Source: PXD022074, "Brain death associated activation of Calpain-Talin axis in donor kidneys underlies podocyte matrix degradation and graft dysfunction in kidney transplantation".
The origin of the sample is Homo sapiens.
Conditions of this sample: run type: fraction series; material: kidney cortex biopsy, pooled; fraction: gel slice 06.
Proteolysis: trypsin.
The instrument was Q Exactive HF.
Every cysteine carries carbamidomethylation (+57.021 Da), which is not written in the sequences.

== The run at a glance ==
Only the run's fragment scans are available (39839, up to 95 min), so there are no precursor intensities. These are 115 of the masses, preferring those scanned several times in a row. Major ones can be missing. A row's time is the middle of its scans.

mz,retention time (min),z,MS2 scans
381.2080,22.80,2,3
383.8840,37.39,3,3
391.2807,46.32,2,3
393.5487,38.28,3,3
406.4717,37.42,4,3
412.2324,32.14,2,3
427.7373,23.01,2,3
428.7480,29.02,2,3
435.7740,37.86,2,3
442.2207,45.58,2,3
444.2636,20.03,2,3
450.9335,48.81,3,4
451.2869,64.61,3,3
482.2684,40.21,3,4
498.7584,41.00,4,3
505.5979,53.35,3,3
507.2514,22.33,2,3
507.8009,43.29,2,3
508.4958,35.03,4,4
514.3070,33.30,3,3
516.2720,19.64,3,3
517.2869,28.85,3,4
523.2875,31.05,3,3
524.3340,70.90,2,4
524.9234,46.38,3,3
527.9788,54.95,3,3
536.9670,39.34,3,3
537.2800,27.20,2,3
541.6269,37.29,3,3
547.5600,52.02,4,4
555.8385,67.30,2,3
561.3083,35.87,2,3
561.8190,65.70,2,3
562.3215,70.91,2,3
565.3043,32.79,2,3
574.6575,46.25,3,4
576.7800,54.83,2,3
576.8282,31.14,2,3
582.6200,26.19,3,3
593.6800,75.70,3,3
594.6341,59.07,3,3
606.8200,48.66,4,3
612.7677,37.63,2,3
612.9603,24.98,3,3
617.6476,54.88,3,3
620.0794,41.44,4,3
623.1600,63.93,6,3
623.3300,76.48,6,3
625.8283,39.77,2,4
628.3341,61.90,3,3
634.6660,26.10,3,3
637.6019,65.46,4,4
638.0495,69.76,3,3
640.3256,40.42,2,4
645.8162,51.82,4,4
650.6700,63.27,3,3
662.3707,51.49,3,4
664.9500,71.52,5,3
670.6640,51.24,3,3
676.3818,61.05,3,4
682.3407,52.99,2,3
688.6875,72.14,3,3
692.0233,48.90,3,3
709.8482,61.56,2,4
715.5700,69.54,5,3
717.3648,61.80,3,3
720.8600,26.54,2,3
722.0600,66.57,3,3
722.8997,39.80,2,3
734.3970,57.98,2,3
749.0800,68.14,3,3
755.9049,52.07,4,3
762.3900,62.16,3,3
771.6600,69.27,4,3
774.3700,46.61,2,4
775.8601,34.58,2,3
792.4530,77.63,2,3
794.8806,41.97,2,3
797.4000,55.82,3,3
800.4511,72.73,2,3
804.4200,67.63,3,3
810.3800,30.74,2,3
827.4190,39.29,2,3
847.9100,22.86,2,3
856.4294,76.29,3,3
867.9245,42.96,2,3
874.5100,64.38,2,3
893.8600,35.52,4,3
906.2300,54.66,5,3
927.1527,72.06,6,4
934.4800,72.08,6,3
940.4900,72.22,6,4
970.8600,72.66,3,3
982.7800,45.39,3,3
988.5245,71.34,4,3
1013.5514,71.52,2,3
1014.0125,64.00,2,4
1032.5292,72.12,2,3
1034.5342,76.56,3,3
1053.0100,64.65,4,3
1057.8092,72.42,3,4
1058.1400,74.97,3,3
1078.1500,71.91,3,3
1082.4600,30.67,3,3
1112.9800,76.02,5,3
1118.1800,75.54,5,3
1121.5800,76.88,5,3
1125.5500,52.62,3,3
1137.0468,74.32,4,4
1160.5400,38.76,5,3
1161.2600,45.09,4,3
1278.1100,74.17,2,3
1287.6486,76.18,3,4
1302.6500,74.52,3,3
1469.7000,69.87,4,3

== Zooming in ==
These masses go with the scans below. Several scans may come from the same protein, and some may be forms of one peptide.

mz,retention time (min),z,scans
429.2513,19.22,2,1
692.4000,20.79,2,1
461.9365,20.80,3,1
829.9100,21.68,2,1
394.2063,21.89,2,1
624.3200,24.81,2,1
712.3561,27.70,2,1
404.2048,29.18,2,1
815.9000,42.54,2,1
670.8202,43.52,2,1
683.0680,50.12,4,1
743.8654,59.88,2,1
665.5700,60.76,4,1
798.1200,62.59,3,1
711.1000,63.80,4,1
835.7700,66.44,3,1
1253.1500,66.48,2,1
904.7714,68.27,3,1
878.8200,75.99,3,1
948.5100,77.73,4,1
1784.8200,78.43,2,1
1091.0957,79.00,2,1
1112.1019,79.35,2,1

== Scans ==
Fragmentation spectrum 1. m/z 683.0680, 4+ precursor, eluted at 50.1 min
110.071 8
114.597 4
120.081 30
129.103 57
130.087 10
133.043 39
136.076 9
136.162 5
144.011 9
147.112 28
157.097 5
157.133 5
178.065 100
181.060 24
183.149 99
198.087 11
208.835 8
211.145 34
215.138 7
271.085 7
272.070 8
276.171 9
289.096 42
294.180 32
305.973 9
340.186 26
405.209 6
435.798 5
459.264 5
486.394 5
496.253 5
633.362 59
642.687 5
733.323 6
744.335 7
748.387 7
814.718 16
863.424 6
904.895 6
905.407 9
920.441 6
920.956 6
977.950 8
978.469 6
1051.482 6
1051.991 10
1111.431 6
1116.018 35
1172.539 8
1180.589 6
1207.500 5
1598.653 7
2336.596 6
Explained peaks: y1 at 147.112 | y2 at 294.180 | y5 at 633.362 | y6 at 748.387 | y7 at 863.424 | y8^2+ at 496.253 | y16^2+ at 920.441 | y17^2+ at 977.950 | y18^2+ at 1051.482 | y19^2+ at 1116.018 | y19^3+ at 744.335 | y20^2+ at 1172.539 | b2 at 289.096 | y1-H2O at 129.103 | y1-NH3 at 130.087 | y2-H2O at 276.171 | y3-H2O at 405.209 | b2-H2O at 271.085 | b2-NH3 at 272.070 | a1 at 133.043 | int PI-CO at 183.149 | int PI at 211.145 | int PIE at 340.186 | F immonium at 120.081 | Y immonium at 136.076 | y18^2+ isotope at 1051.991
Best hit: CQPIEFDATGNRDYAKDDPLEFK
Confidence: 99%
Source protein: Integrin alpha-V (ITGAV, P06756)

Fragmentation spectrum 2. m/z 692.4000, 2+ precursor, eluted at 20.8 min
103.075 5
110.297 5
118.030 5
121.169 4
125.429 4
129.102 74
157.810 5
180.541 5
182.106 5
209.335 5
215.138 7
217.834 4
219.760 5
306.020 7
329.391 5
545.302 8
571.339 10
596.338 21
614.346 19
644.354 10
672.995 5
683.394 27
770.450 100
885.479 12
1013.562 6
Explained peaks: y5 at 545.302 | y7 at 770.450 | y8 at 885.479 | y9 at 1013.562 | y10^2+ at 571.339 | b5 at 614.346 | b5-H2O at 596.338 | a2 at 215.138 | precursor-H2O^2+ at 683.394
Best hit: ELKKDPKPSVSR
Confidence: 90%
Source protein: Microtubule-associated protein 1S (MAP1S, Q66K74)

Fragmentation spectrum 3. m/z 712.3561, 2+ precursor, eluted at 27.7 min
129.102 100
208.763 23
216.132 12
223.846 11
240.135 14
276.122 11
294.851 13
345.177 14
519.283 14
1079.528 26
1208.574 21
Explained peaks: y5 at 519.283 | y11 at 1079.528 | y12 at 1208.574 | b2 at 216.132 | b3 at 345.177
Best hit: SKESGSTLDLSGSR
Confidence: 60%
Source protein: MYND-type zinc finger-containing chromatin reader ZMYND8 (ZMYND8, Q9ULU4), if the peptide is right

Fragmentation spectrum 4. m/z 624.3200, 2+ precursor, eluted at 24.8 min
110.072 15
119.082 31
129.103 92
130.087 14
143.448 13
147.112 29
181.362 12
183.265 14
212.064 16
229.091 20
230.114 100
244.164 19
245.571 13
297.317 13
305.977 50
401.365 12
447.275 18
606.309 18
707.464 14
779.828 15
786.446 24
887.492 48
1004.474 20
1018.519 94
Explained peaks: y1 at 147.112 | y2 at 244.164 | y7 at 786.446 | y8 at 887.492 | y9 at 1018.519 | b2 at 230.114 | b9 at 1004.474 | y1-H2O at 129.103 | y1-NH3 at 130.087
Best hit: TQMTSAVREPK
Confidence: 90%
Source protein: DNA-dependent protein kinase catalytic subunit (PRKDC, P78527)

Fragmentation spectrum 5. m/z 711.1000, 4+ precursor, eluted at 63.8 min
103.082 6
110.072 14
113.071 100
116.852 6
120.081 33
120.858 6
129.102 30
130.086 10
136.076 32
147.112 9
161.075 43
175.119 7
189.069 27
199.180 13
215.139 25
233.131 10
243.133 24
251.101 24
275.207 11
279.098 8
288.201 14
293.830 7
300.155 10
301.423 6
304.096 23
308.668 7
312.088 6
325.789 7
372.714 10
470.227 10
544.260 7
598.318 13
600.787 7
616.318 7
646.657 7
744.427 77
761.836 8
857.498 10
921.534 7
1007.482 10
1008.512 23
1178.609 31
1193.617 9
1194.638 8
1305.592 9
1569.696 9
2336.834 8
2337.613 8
Explained peaks: y1 at 147.112 | y2 at 275.207 | y6 at 744.427 | y6^2+ at 372.714 | y7 at 857.498 | b2 at 189.069 | b3 at 304.096 | y1-H2O at 129.102 | y1-NH3 at 130.086 | y20-H2O^2+ at 1178.609 | a2 at 161.075 | int DY-CO at 251.101 | int DY at 279.098 | int PEKD at 470.227 | int PEKDK at 598.318 | H immonium at 110.072 | F immonium at 120.081 | Y immonium at 136.076
Best hit: GMDYLFSQHDLSFLDDVIPEKDKK with an M+1 precursor
Confidence: 85%
Other possibilities: GMDYLFSQ(deam)HDLSFLDDVIPEKDKK 5%
Either deamidation, or the instrument picked a heavier isotope.
Source protein: Electrogenic sodium bicarbonate cotransporter 1 (SLC4A4, Q9Y6R1)

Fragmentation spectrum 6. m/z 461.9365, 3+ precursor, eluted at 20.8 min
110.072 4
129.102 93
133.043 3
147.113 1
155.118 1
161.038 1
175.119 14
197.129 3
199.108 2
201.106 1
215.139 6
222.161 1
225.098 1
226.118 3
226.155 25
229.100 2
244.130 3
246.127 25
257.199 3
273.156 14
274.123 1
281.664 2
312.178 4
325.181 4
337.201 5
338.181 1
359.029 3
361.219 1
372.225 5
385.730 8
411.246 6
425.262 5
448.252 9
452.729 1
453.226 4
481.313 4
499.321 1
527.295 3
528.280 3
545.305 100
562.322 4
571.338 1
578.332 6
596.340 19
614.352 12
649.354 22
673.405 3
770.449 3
Same neutral mass as scan 2, at another charge and at about the same time. Recurring here: that scan's b5, y5, y7 and y10^2+.
Explained peaks: y1 at 175.119 | y3 at 361.219 | y4 at 448.252 | y5 at 545.305 | y5^2+ at 273.156 | y6 at 673.405 | y6^2+ at 337.201 | y7 at 770.449 | y7^2+ at 385.730 | y10^2+ at 571.338 | b4 at 499.321 | b5 at 614.352 | y5-H2O at 527.295 | y5-NH3 at 528.280 | b4-H2O at 481.313 | b5-H2O at 596.340 | b7-H2O^2+ at 411.246 | a2 at 215.139 | int PK at 226.155 | int KD at 244.130 | int KK at 257.199 | int KKD at 372.225
Best hit: ELKKDPKPSVSR
Confidence: 99%
Source protein: Microtubule-associated protein 1S (MAP1S, Q66K74)

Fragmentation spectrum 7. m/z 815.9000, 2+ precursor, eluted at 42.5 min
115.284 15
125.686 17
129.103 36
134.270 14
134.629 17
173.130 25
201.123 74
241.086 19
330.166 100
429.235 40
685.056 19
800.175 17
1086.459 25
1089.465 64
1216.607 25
Explained peaks: y10 at 1089.465 | b2 at 201.123 | b3 at 330.166 | b4 at 429.235 | a2 at 173.130
Best hit: SLEVIPEKANDETGE
Confidence: 80%
Source protein: Inactive phospholipase C-like protein 2 (PLCL2, Q9UPR0), if the peptide is right

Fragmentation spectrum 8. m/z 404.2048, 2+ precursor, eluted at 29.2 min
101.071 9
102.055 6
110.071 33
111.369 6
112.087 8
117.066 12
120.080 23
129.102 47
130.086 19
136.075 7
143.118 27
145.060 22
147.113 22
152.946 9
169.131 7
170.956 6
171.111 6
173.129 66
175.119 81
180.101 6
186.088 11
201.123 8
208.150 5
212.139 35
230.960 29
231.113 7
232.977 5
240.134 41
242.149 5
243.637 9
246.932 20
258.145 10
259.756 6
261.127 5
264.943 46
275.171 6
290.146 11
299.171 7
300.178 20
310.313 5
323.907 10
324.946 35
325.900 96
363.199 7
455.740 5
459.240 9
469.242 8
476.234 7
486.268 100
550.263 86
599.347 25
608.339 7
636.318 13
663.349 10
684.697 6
Explained peaks: y1 at 175.119 | y2 at 290.146 | y4 at 550.263 | y5 at 663.349 | b2 at 145.060 | b3 at 258.145 | y4-CH4SO at 486.268 | y5-CH4SO at 599.347 | b3-H2O at 240.134 | a2 at 117.066 | R-NH3 immonium at 112.087
Best hit: GSIM(ox)LDR
Confidence: 90%
Source protein: Electrogenic sodium bicarbonate cotransporter 1 (SLC4A4, Q9Y6R1)

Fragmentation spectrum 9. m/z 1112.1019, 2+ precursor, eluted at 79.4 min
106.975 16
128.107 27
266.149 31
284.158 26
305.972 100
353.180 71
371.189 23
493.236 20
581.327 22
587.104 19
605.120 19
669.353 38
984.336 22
Explained peaks: y5 at 581.327 | b2 at 284.158 | b3 at 371.189 | b6 at 669.353 | b2-H2O at 266.149 | b3-H2O at 353.180 | a1 at 128.107
Best hit: (ac)-LQSVQALTEIQEFISFISK
Confidence: 40%
Source protein: DNA-dependent protein kinase catalytic subunit (PRKDC, P78527), if the peptide is right

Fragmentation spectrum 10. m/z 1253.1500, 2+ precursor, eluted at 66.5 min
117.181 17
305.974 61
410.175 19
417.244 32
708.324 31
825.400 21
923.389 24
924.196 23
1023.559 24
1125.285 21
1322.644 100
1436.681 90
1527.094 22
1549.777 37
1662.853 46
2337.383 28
Explained peaks: y3 at 417.244 | y8 at 1023.559 | y11 at 1322.644 | y12 at 1436.681 | y13 at 1549.777 | y14 at 1662.853 | b8-NH3 at 825.400
Best hit: GDNLETLVLLNPSDKSLYDELR with an M+1 precursor
Confidence: 80%
Other possibilities: GDN(deam)LETLVLLNPSDKSLYDELR 10%
Either deamidation, or the instrument picked a heavier isotope.
Source protein: Microtubule-associated protein 1S (MAP1S, Q66K74)

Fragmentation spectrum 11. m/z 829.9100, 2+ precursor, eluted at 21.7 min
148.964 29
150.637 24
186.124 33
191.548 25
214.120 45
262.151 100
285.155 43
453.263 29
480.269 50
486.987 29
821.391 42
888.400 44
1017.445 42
Explained peaks: y2 at 262.151 | y9 at 888.400 | y10 at 1017.445 | b2 at 214.120 | b3 at 285.155 | a2 at 186.124 | precursor-NH3^2+ at 821.391
Best hit: NVATQKETNAAGPDSR
Confidence: 90%
Source protein: Selenocysteine insertion sequence-binding protein 2-like (SECISBP2L, Q93073)

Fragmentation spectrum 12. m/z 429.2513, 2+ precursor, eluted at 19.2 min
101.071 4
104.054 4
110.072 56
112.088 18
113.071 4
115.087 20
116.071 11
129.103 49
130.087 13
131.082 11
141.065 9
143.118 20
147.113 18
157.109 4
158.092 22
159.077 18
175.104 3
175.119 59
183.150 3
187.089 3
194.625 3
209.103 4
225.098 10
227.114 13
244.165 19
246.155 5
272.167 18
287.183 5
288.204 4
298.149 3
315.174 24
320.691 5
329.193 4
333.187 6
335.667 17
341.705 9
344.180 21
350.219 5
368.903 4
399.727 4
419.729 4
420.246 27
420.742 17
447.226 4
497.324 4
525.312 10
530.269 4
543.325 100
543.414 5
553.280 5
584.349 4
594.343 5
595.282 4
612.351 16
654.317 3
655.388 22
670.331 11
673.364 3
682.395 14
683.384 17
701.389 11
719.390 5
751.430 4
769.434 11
Explained peaks: y1 at 175.119 | y2 at 246.155 | y3 at 333.187 | y5 at 543.325 | y5^2+ at 272.167 | y6^2+ at 350.219 | b2 at 159.077 | b3 at 315.174 | b5 at 525.312 | b6 at 612.351 | b7 at 683.384 | y1-H2O at 157.109 | y1-NH3 at 158.092 | y6-NH3 at 682.395 | y6-NH3^2+ at 341.705 | y7-NH3 at 769.434 | b2-H2O at 141.065 | b3-NH3 at 298.149 | b6-H2O at 594.343 | a2 at 131.082 | a3 at 287.183 | a6 at 584.349 | a7 at 655.388 | precursor-H2O^2+ at 420.246 | precursor-NH3^2+ at 420.742 | R-NH3 immonium at 112.088
Best hit: ASRPLSAR
Confidence: 98%
Source protein: Microtubule-associated protein 1S (MAP1S, Q66K74)

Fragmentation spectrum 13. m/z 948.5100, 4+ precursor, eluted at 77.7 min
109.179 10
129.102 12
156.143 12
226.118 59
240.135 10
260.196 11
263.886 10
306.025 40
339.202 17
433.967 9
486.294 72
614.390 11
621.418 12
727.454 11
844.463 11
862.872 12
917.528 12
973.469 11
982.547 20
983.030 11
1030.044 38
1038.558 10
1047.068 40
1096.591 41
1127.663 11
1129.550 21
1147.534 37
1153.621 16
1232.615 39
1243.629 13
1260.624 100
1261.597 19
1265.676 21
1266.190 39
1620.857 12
Explained peaks: y2 at 260.196 | y4 at 486.294 | y5 at 614.390 | y10 at 1127.663 | y17^2+ at 982.547 | y18^2+ at 1047.068 | y19^2+ at 1096.591 | b9 at 973.469 | b11 at 1147.534 | b12 at 1260.624 | y1-H2O at 129.102 | y18-NH3^2+ at 1038.558 | b3-H2O at 240.135 | int PQ at 226.118 | int LPQ at 339.202
Best hit: GSIMLDREASSLPQLVEMIVDHQIETGLLKPELK with an M+1 precursor
Confidence: 65%
Other possibilities: GSIMLDREASSLPQ(deam)LVEMIVDHQIETGLLKPELK 25%
Either deamidation, or the instrument picked a heavier isotope.
Source protein: Electrogenic sodium bicarbonate cotransporter 1 (SLC4A4, Q9Y6R1)

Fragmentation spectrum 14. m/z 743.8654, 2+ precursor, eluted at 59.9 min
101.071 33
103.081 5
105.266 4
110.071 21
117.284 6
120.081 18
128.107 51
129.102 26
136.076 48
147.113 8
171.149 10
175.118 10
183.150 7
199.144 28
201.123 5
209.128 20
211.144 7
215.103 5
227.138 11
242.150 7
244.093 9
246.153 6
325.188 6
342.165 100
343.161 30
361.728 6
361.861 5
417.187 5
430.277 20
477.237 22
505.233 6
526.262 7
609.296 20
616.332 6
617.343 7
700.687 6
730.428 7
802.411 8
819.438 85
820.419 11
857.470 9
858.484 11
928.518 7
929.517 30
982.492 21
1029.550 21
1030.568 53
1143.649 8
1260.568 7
Explained peaks: y1 at 147.113 | y5 at 609.296 | y7 at 819.438 | y8 at 982.492 | y10 at 1260.568 | b2 at 227.138 | b3 at 342.165 | b4 at 505.233 | y1-H2O at 129.102 | y4-H2O at 477.237 | y7-NH3 at 802.411 | b2-H2O at 209.128 | a1 at 128.107 | a2 at 199.144 | int PI-CO at 183.150 | int PI at 211.144 | int PIN at 325.188 | int PINSN at 526.262 | F immonium at 120.081 | Y immonium at 136.076
Best hit: (ac)-LADYYPINSNFK
Confidence: 85%
Source protein: Electrogenic sodium bicarbonate cotransporter 1 (SLC4A4, Q9Y6R1)

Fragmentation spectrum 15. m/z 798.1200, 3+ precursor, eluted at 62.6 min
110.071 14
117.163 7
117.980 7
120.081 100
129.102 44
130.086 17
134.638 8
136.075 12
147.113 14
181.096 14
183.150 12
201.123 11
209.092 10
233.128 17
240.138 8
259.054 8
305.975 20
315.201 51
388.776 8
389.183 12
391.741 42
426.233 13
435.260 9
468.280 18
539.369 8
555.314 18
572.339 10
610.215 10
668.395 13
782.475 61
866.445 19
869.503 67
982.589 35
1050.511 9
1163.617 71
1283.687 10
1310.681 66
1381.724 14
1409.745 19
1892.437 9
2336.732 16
Explained peaks: none made
Best hit: not identified

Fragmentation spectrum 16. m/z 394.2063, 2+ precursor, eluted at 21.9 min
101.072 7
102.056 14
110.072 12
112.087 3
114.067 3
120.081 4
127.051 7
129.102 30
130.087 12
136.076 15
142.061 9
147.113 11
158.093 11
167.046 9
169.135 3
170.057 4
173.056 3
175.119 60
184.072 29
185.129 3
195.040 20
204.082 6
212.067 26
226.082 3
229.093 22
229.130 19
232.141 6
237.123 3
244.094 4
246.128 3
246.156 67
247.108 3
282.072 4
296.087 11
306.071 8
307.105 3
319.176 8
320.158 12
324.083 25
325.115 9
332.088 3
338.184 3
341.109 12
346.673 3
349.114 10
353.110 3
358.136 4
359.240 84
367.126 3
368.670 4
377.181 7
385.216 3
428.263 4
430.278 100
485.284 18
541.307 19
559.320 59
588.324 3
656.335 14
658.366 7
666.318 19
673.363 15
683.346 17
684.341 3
Explained peaks: y1 at 175.119 | y2 at 246.156 | y3 at 359.240 | y4 at 430.278 | y5 at 559.320 | y6 at 673.363 | b2 at 229.093 | b3 at 358.136 | y1-NH3 at 158.093 | y2-NH3 at 229.130 | y5-H2O at 541.307 | y6-NH3 at 656.335 | b2-NH3 at 212.067 | b3-NH3 at 341.109 | int AL at 185.129 | int NE-H2O at 226.082 | int NE at 244.094 | E immonium at 102.056 | R-NH3 immonium at 112.087
Best hit: NNEALAR
Confidence: 99%
Source protein: Integrin alpha-V (ITGAV, P06756)

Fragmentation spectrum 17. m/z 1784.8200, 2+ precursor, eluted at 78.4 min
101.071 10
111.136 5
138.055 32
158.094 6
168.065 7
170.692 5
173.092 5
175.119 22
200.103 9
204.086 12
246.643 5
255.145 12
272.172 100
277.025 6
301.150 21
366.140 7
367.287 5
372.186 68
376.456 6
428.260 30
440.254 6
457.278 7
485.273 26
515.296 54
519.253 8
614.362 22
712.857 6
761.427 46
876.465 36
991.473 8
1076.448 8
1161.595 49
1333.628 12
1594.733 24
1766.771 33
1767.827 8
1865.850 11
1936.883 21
Explained peaks: y1 at 175.119 | y2 at 272.172 | y4 at 428.260 | y5 at 515.296 | y6 at 614.362 | y7 at 761.427 | y8 at 876.465 | y9 at 991.473 | y11 at 1161.595 | y13 at 1333.628 | y15 at 1594.733 | y17 at 1766.771 | y18 at 1865.850 | y19 at 1936.883 | b2 at 173.092 | b3 at 301.150 | b4 at 372.186 | b5 at 485.273 | y1-NH3 at 158.094 | y2-NH3 at 255.145 | a5 at 457.278 | int AQ at 200.103 | Q immonium at 101.071
Best hit: TAQAIFDDSYLGYSVAVGDFNGDGIDDFVSGVPR with an M+1 precursor
Confidence: 99%
Source protein: Integrin alpha-V (ITGAV, P06756)

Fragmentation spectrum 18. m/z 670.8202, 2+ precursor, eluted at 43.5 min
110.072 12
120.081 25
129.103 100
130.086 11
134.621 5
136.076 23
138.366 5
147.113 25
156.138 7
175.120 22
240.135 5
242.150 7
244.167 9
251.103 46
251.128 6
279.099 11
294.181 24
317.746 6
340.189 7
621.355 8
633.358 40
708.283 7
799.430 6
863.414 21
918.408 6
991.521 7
Compared with scan 1, the neutral mass is about 1388.62 Da lighter. Recurring here: that scan's y1, y2, y5 and y7.
Explained peaks: y1 at 147.113 | y2 at 294.181 | y5 at 633.358 | y7 at 863.414 | y8 at 991.521 | b2 at 279.099 | b6 at 708.283 | b8 at 918.408 | y1-H2O at 129.103 | y1-NH3 at 130.086 | a2 at 251.103 | int PLE at 340.189 | F immonium at 120.081 | Y immonium at 136.076
Best hit: DYAKDDPLEFK
Confidence: 99%
Source protein: Integrin alpha-V (ITGAV, P06756)

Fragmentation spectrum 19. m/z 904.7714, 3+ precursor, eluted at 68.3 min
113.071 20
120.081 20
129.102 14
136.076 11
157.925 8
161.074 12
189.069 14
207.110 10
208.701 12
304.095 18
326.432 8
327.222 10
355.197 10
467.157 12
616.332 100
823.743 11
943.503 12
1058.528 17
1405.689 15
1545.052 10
Explained peaks: y5 at 616.332 | y8 at 943.503 | y9 at 1058.528 | b2 at 189.069 | b3 at 304.095 | b4 at 467.157 | y1-H2O at 129.102 | a2 at 161.074 | int PEK at 355.197 | F immonium at 120.081 | Y immonium at 136.076
Best hit: GMDYLFSQHDLSFLDDVIPEKDK
Confidence: 90%
Source protein: Electrogenic sodium bicarbonate cotransporter 1 (SLC4A4, Q9Y6R1)

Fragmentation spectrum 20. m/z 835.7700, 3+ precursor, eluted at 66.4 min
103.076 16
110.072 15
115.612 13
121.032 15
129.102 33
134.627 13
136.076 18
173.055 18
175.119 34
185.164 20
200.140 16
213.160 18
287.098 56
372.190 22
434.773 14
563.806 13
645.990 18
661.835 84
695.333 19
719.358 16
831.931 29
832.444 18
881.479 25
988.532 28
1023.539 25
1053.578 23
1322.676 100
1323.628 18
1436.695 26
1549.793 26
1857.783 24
Explained peaks: y1 at 175.119 | y5 at 695.333 | y8 at 1023.539 | y11 at 1322.676 | y11^2+ at 661.835 | y12 at 1436.695 | y13 at 1549.793 | y14^2+ at 831.931 | y15^2+ at 881.479 | y17^2+ at 988.532 | b2 at 173.055 | b3 at 287.098 | int LV-CO at 185.164 | int LV at 213.160 | Y immonium at 136.076
Best hit: GDNLETLVLLNPSDKSLYDELR with an M+1 precursor
Confidence: 99%
Source protein: Microtubule-associated protein 1S (MAP1S, Q66K74)

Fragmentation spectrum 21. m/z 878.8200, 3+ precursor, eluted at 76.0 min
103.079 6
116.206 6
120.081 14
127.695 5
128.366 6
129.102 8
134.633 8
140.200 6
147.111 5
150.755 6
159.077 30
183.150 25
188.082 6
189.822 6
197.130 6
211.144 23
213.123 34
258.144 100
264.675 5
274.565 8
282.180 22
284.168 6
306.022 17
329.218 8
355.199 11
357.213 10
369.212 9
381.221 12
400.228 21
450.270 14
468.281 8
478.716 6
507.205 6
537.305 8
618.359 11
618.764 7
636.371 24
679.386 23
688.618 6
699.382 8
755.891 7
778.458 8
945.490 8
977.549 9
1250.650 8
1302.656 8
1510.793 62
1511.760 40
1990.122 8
Explained peaks: y1 at 147.111 | y2 at 284.168 | y3 at 381.221 | y6 at 679.386 | y7 at 778.458 | y9 at 977.549 | y11 at 1250.650 | y13 at 1510.793 | y13^2+ at 755.891 | b2 at 159.077 | b3 at 258.144 | b4 at 357.213 | y1-H2O at 129.102 | y10-NH3^2+ at 537.305 | a4 at 329.218 | int PL-CO at 183.150 | int VP at 197.130 | int PL at 211.144 | int PLA at 282.180 | int PLAS at 369.212 | int PLASV at 468.281
Best hit: SAVVPLASVSVIPYCLAQVLGQPHK with an M+1 precursor
Confidence: 90%
Source protein: Glucose-6-phosphatase catalytic subunit 1 (G6PC1, P35575)

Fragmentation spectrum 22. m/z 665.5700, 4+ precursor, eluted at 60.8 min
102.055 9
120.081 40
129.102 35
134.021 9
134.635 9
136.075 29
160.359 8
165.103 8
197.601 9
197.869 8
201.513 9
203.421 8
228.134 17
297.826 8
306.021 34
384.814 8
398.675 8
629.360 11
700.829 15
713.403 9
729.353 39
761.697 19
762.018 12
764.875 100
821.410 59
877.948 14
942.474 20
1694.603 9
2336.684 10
Explained peaks: y11^2+ at 729.353 | y12^2+ at 764.875 | y13^2+ at 821.410 | y14^2+ at 877.948 | y15^2+ at 942.474 | b3 at 228.134 | y1-H2O at 129.102 | E immonium at 102.055 | F immonium at 120.081 | Y immonium at 136.075
Best hit: GGLMQCEELIAYLRDESEFRDK
Confidence: 90%
Source protein: Integrin alpha-V (ITGAV, P06756)

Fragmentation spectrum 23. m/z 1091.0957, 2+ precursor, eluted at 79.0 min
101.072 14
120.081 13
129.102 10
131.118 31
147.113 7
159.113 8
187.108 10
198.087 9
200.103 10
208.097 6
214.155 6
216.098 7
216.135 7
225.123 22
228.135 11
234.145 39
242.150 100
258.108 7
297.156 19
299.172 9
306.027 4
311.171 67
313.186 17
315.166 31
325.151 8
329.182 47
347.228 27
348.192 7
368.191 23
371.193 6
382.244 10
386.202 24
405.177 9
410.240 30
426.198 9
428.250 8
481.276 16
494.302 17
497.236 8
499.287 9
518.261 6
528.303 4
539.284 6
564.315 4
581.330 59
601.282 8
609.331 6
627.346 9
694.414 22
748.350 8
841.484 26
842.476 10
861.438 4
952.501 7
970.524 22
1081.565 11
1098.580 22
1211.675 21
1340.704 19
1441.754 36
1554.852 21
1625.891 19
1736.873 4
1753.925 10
Explained peaks: y1 at 147.113 | y2 at 234.145 | y3 at 347.228 | y4 at 494.302 | y5 at 581.330 | y6 at 694.414 | y9 at 1098.580 | y12 at 1441.754 | y13 at 1554.852 | y14 at 1625.891 | y15 at 1753.925 | b2 at 242.150 | b3 at 329.182 | b4 at 428.250 | b6 at 627.346 | b8 at 841.484 | b9 at 970.524 | b11 at 1211.675 | b12 at 1340.704 | y1-H2O at 129.102 | y2-H2O at 216.135 | y9-NH3 at 1081.565 | b2-NH3 at 225.123 | b3-H2O at 311.171 | b4-H2O at 410.240 | b5-NH3 at 539.284 | b6-H2O at 609.331 | b9-H2O at 952.501 | a2 at 214.155 | int SV-CO at 159.113 | int SV at 187.108 | int QS-H2O at 198.087 | int QA at 200.103 | int QS at 216.098 | int VQ at 228.135 | int QE at 258.108 | int QSV-H2O at 297.156 | int VQA at 299.172 | int QAL at 313.186 | int QSV at 315.166 | int FIS at 348.192 | int EIQ at 371.193 | int SVQA at 386.202 | int QEF at 405.177 | int IQEF at 518.261 | Q immonium at 101.072 | F immonium at 120.081
Best hit: LQSVQALTEIQEFISFISK
Confidence: 99%
Source protein: DNA-dependent protein kinase catalytic subunit (PRKDC, P78527)

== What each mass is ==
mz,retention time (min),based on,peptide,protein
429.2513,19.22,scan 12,ASRPLSAR,MAP1S
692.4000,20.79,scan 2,ELKKDPKPSVSR,MAP1S
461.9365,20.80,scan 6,ELKKDPKPSVSR,MAP1S
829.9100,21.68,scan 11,NVATQKETNAAGPDSR,SECISBP2L
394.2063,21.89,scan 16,NNEALAR,ITGAV
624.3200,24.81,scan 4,TQMTSAVREPK,PRKDC
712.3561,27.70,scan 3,SKESGSTLDLSGSR (uncertain),"ZMYND8, if the peptide is right"
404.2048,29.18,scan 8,GSIM(ox)LDR,SLC4A4
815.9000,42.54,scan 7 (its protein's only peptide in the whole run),SLEVIPEKANDETGE (uncertain),"PLCL2, if the peptide is right (rests on one peptide)"
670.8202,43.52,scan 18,DYAKDDPLEFK,ITGAV
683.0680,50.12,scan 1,CQPIEFDATGNRDYAKDDPLEFK,ITGAV
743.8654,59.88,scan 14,(ac)-LADYYPINSNFK,SLC4A4
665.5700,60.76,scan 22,GGLMQCEELIAYLRDESEFRDK,ITGAV
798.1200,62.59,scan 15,unknown,-
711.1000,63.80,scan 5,GMDYLFSQHDLSFLDDVIPEKDKK with an M+1 precursor,SLC4A4
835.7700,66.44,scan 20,GDNLETLVLLNPSDKSLYDELR with an M+1 precursor,MAP1S
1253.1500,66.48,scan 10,GDNLETLVLLNPSDKSLYDELR with an M+1 precursor (uncertain),MAP1S
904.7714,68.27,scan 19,GMDYLFSQHDLSFLDDVIPEKDK,SLC4A4
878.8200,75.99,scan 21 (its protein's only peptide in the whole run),SAVVPLASVSVIPYCLAQVLGQPHK with an M+1 precursor,G6PC1 (rests on one peptide)
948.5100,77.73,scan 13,GSIMLDREASSLPQLVEMIVDHQIETGLLKPELK with an M+1 precursor (uncertain),SLC4A4
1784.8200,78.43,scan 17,TAQAIFDDSYLGYSVAVGDFNGDGIDDFVSGVPR with an M+1 precursor,ITGAV
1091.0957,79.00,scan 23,LQSVQALTEIQEFISFISK,PRKDC
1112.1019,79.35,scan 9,(ac)-LQSVQALTEIQEFISFISK (only a guess),"PRKDC, if the peptide is right"

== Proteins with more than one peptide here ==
- Scans 1, 16, 17, 18 and 22: 5 peptides of Integrin alpha-V (ITGAV, P06756). These scans cover residues 97-119, 242-275, 560-581 and 689-695 of its 1048 residues.
- Scans 2, 6, 10, 12 and 20: 3 peptides of Microtubule-associated protein 1S (MAP1S, Q66K74). These scans cover residues 82-103, 524-535 and 895-902 of its 1059 residues.
- Scans 4 and 23: 2 peptides of DNA-dependent protein kinase catalytic subunit (PRKDC, P78527). These scans cover residues 206-216 and 3129-3147 of its 4128 residues. Scan 9 may belong here too.
- Scans 5, 8, 13, 14 and 19: 5 peptides of Electrogenic sodium bicarbonate cotransporter 1 (SLC4A4, Q9Y6R1). These scans cover residues 168-201, 607-618 and 989-1012 of its 1079 residues.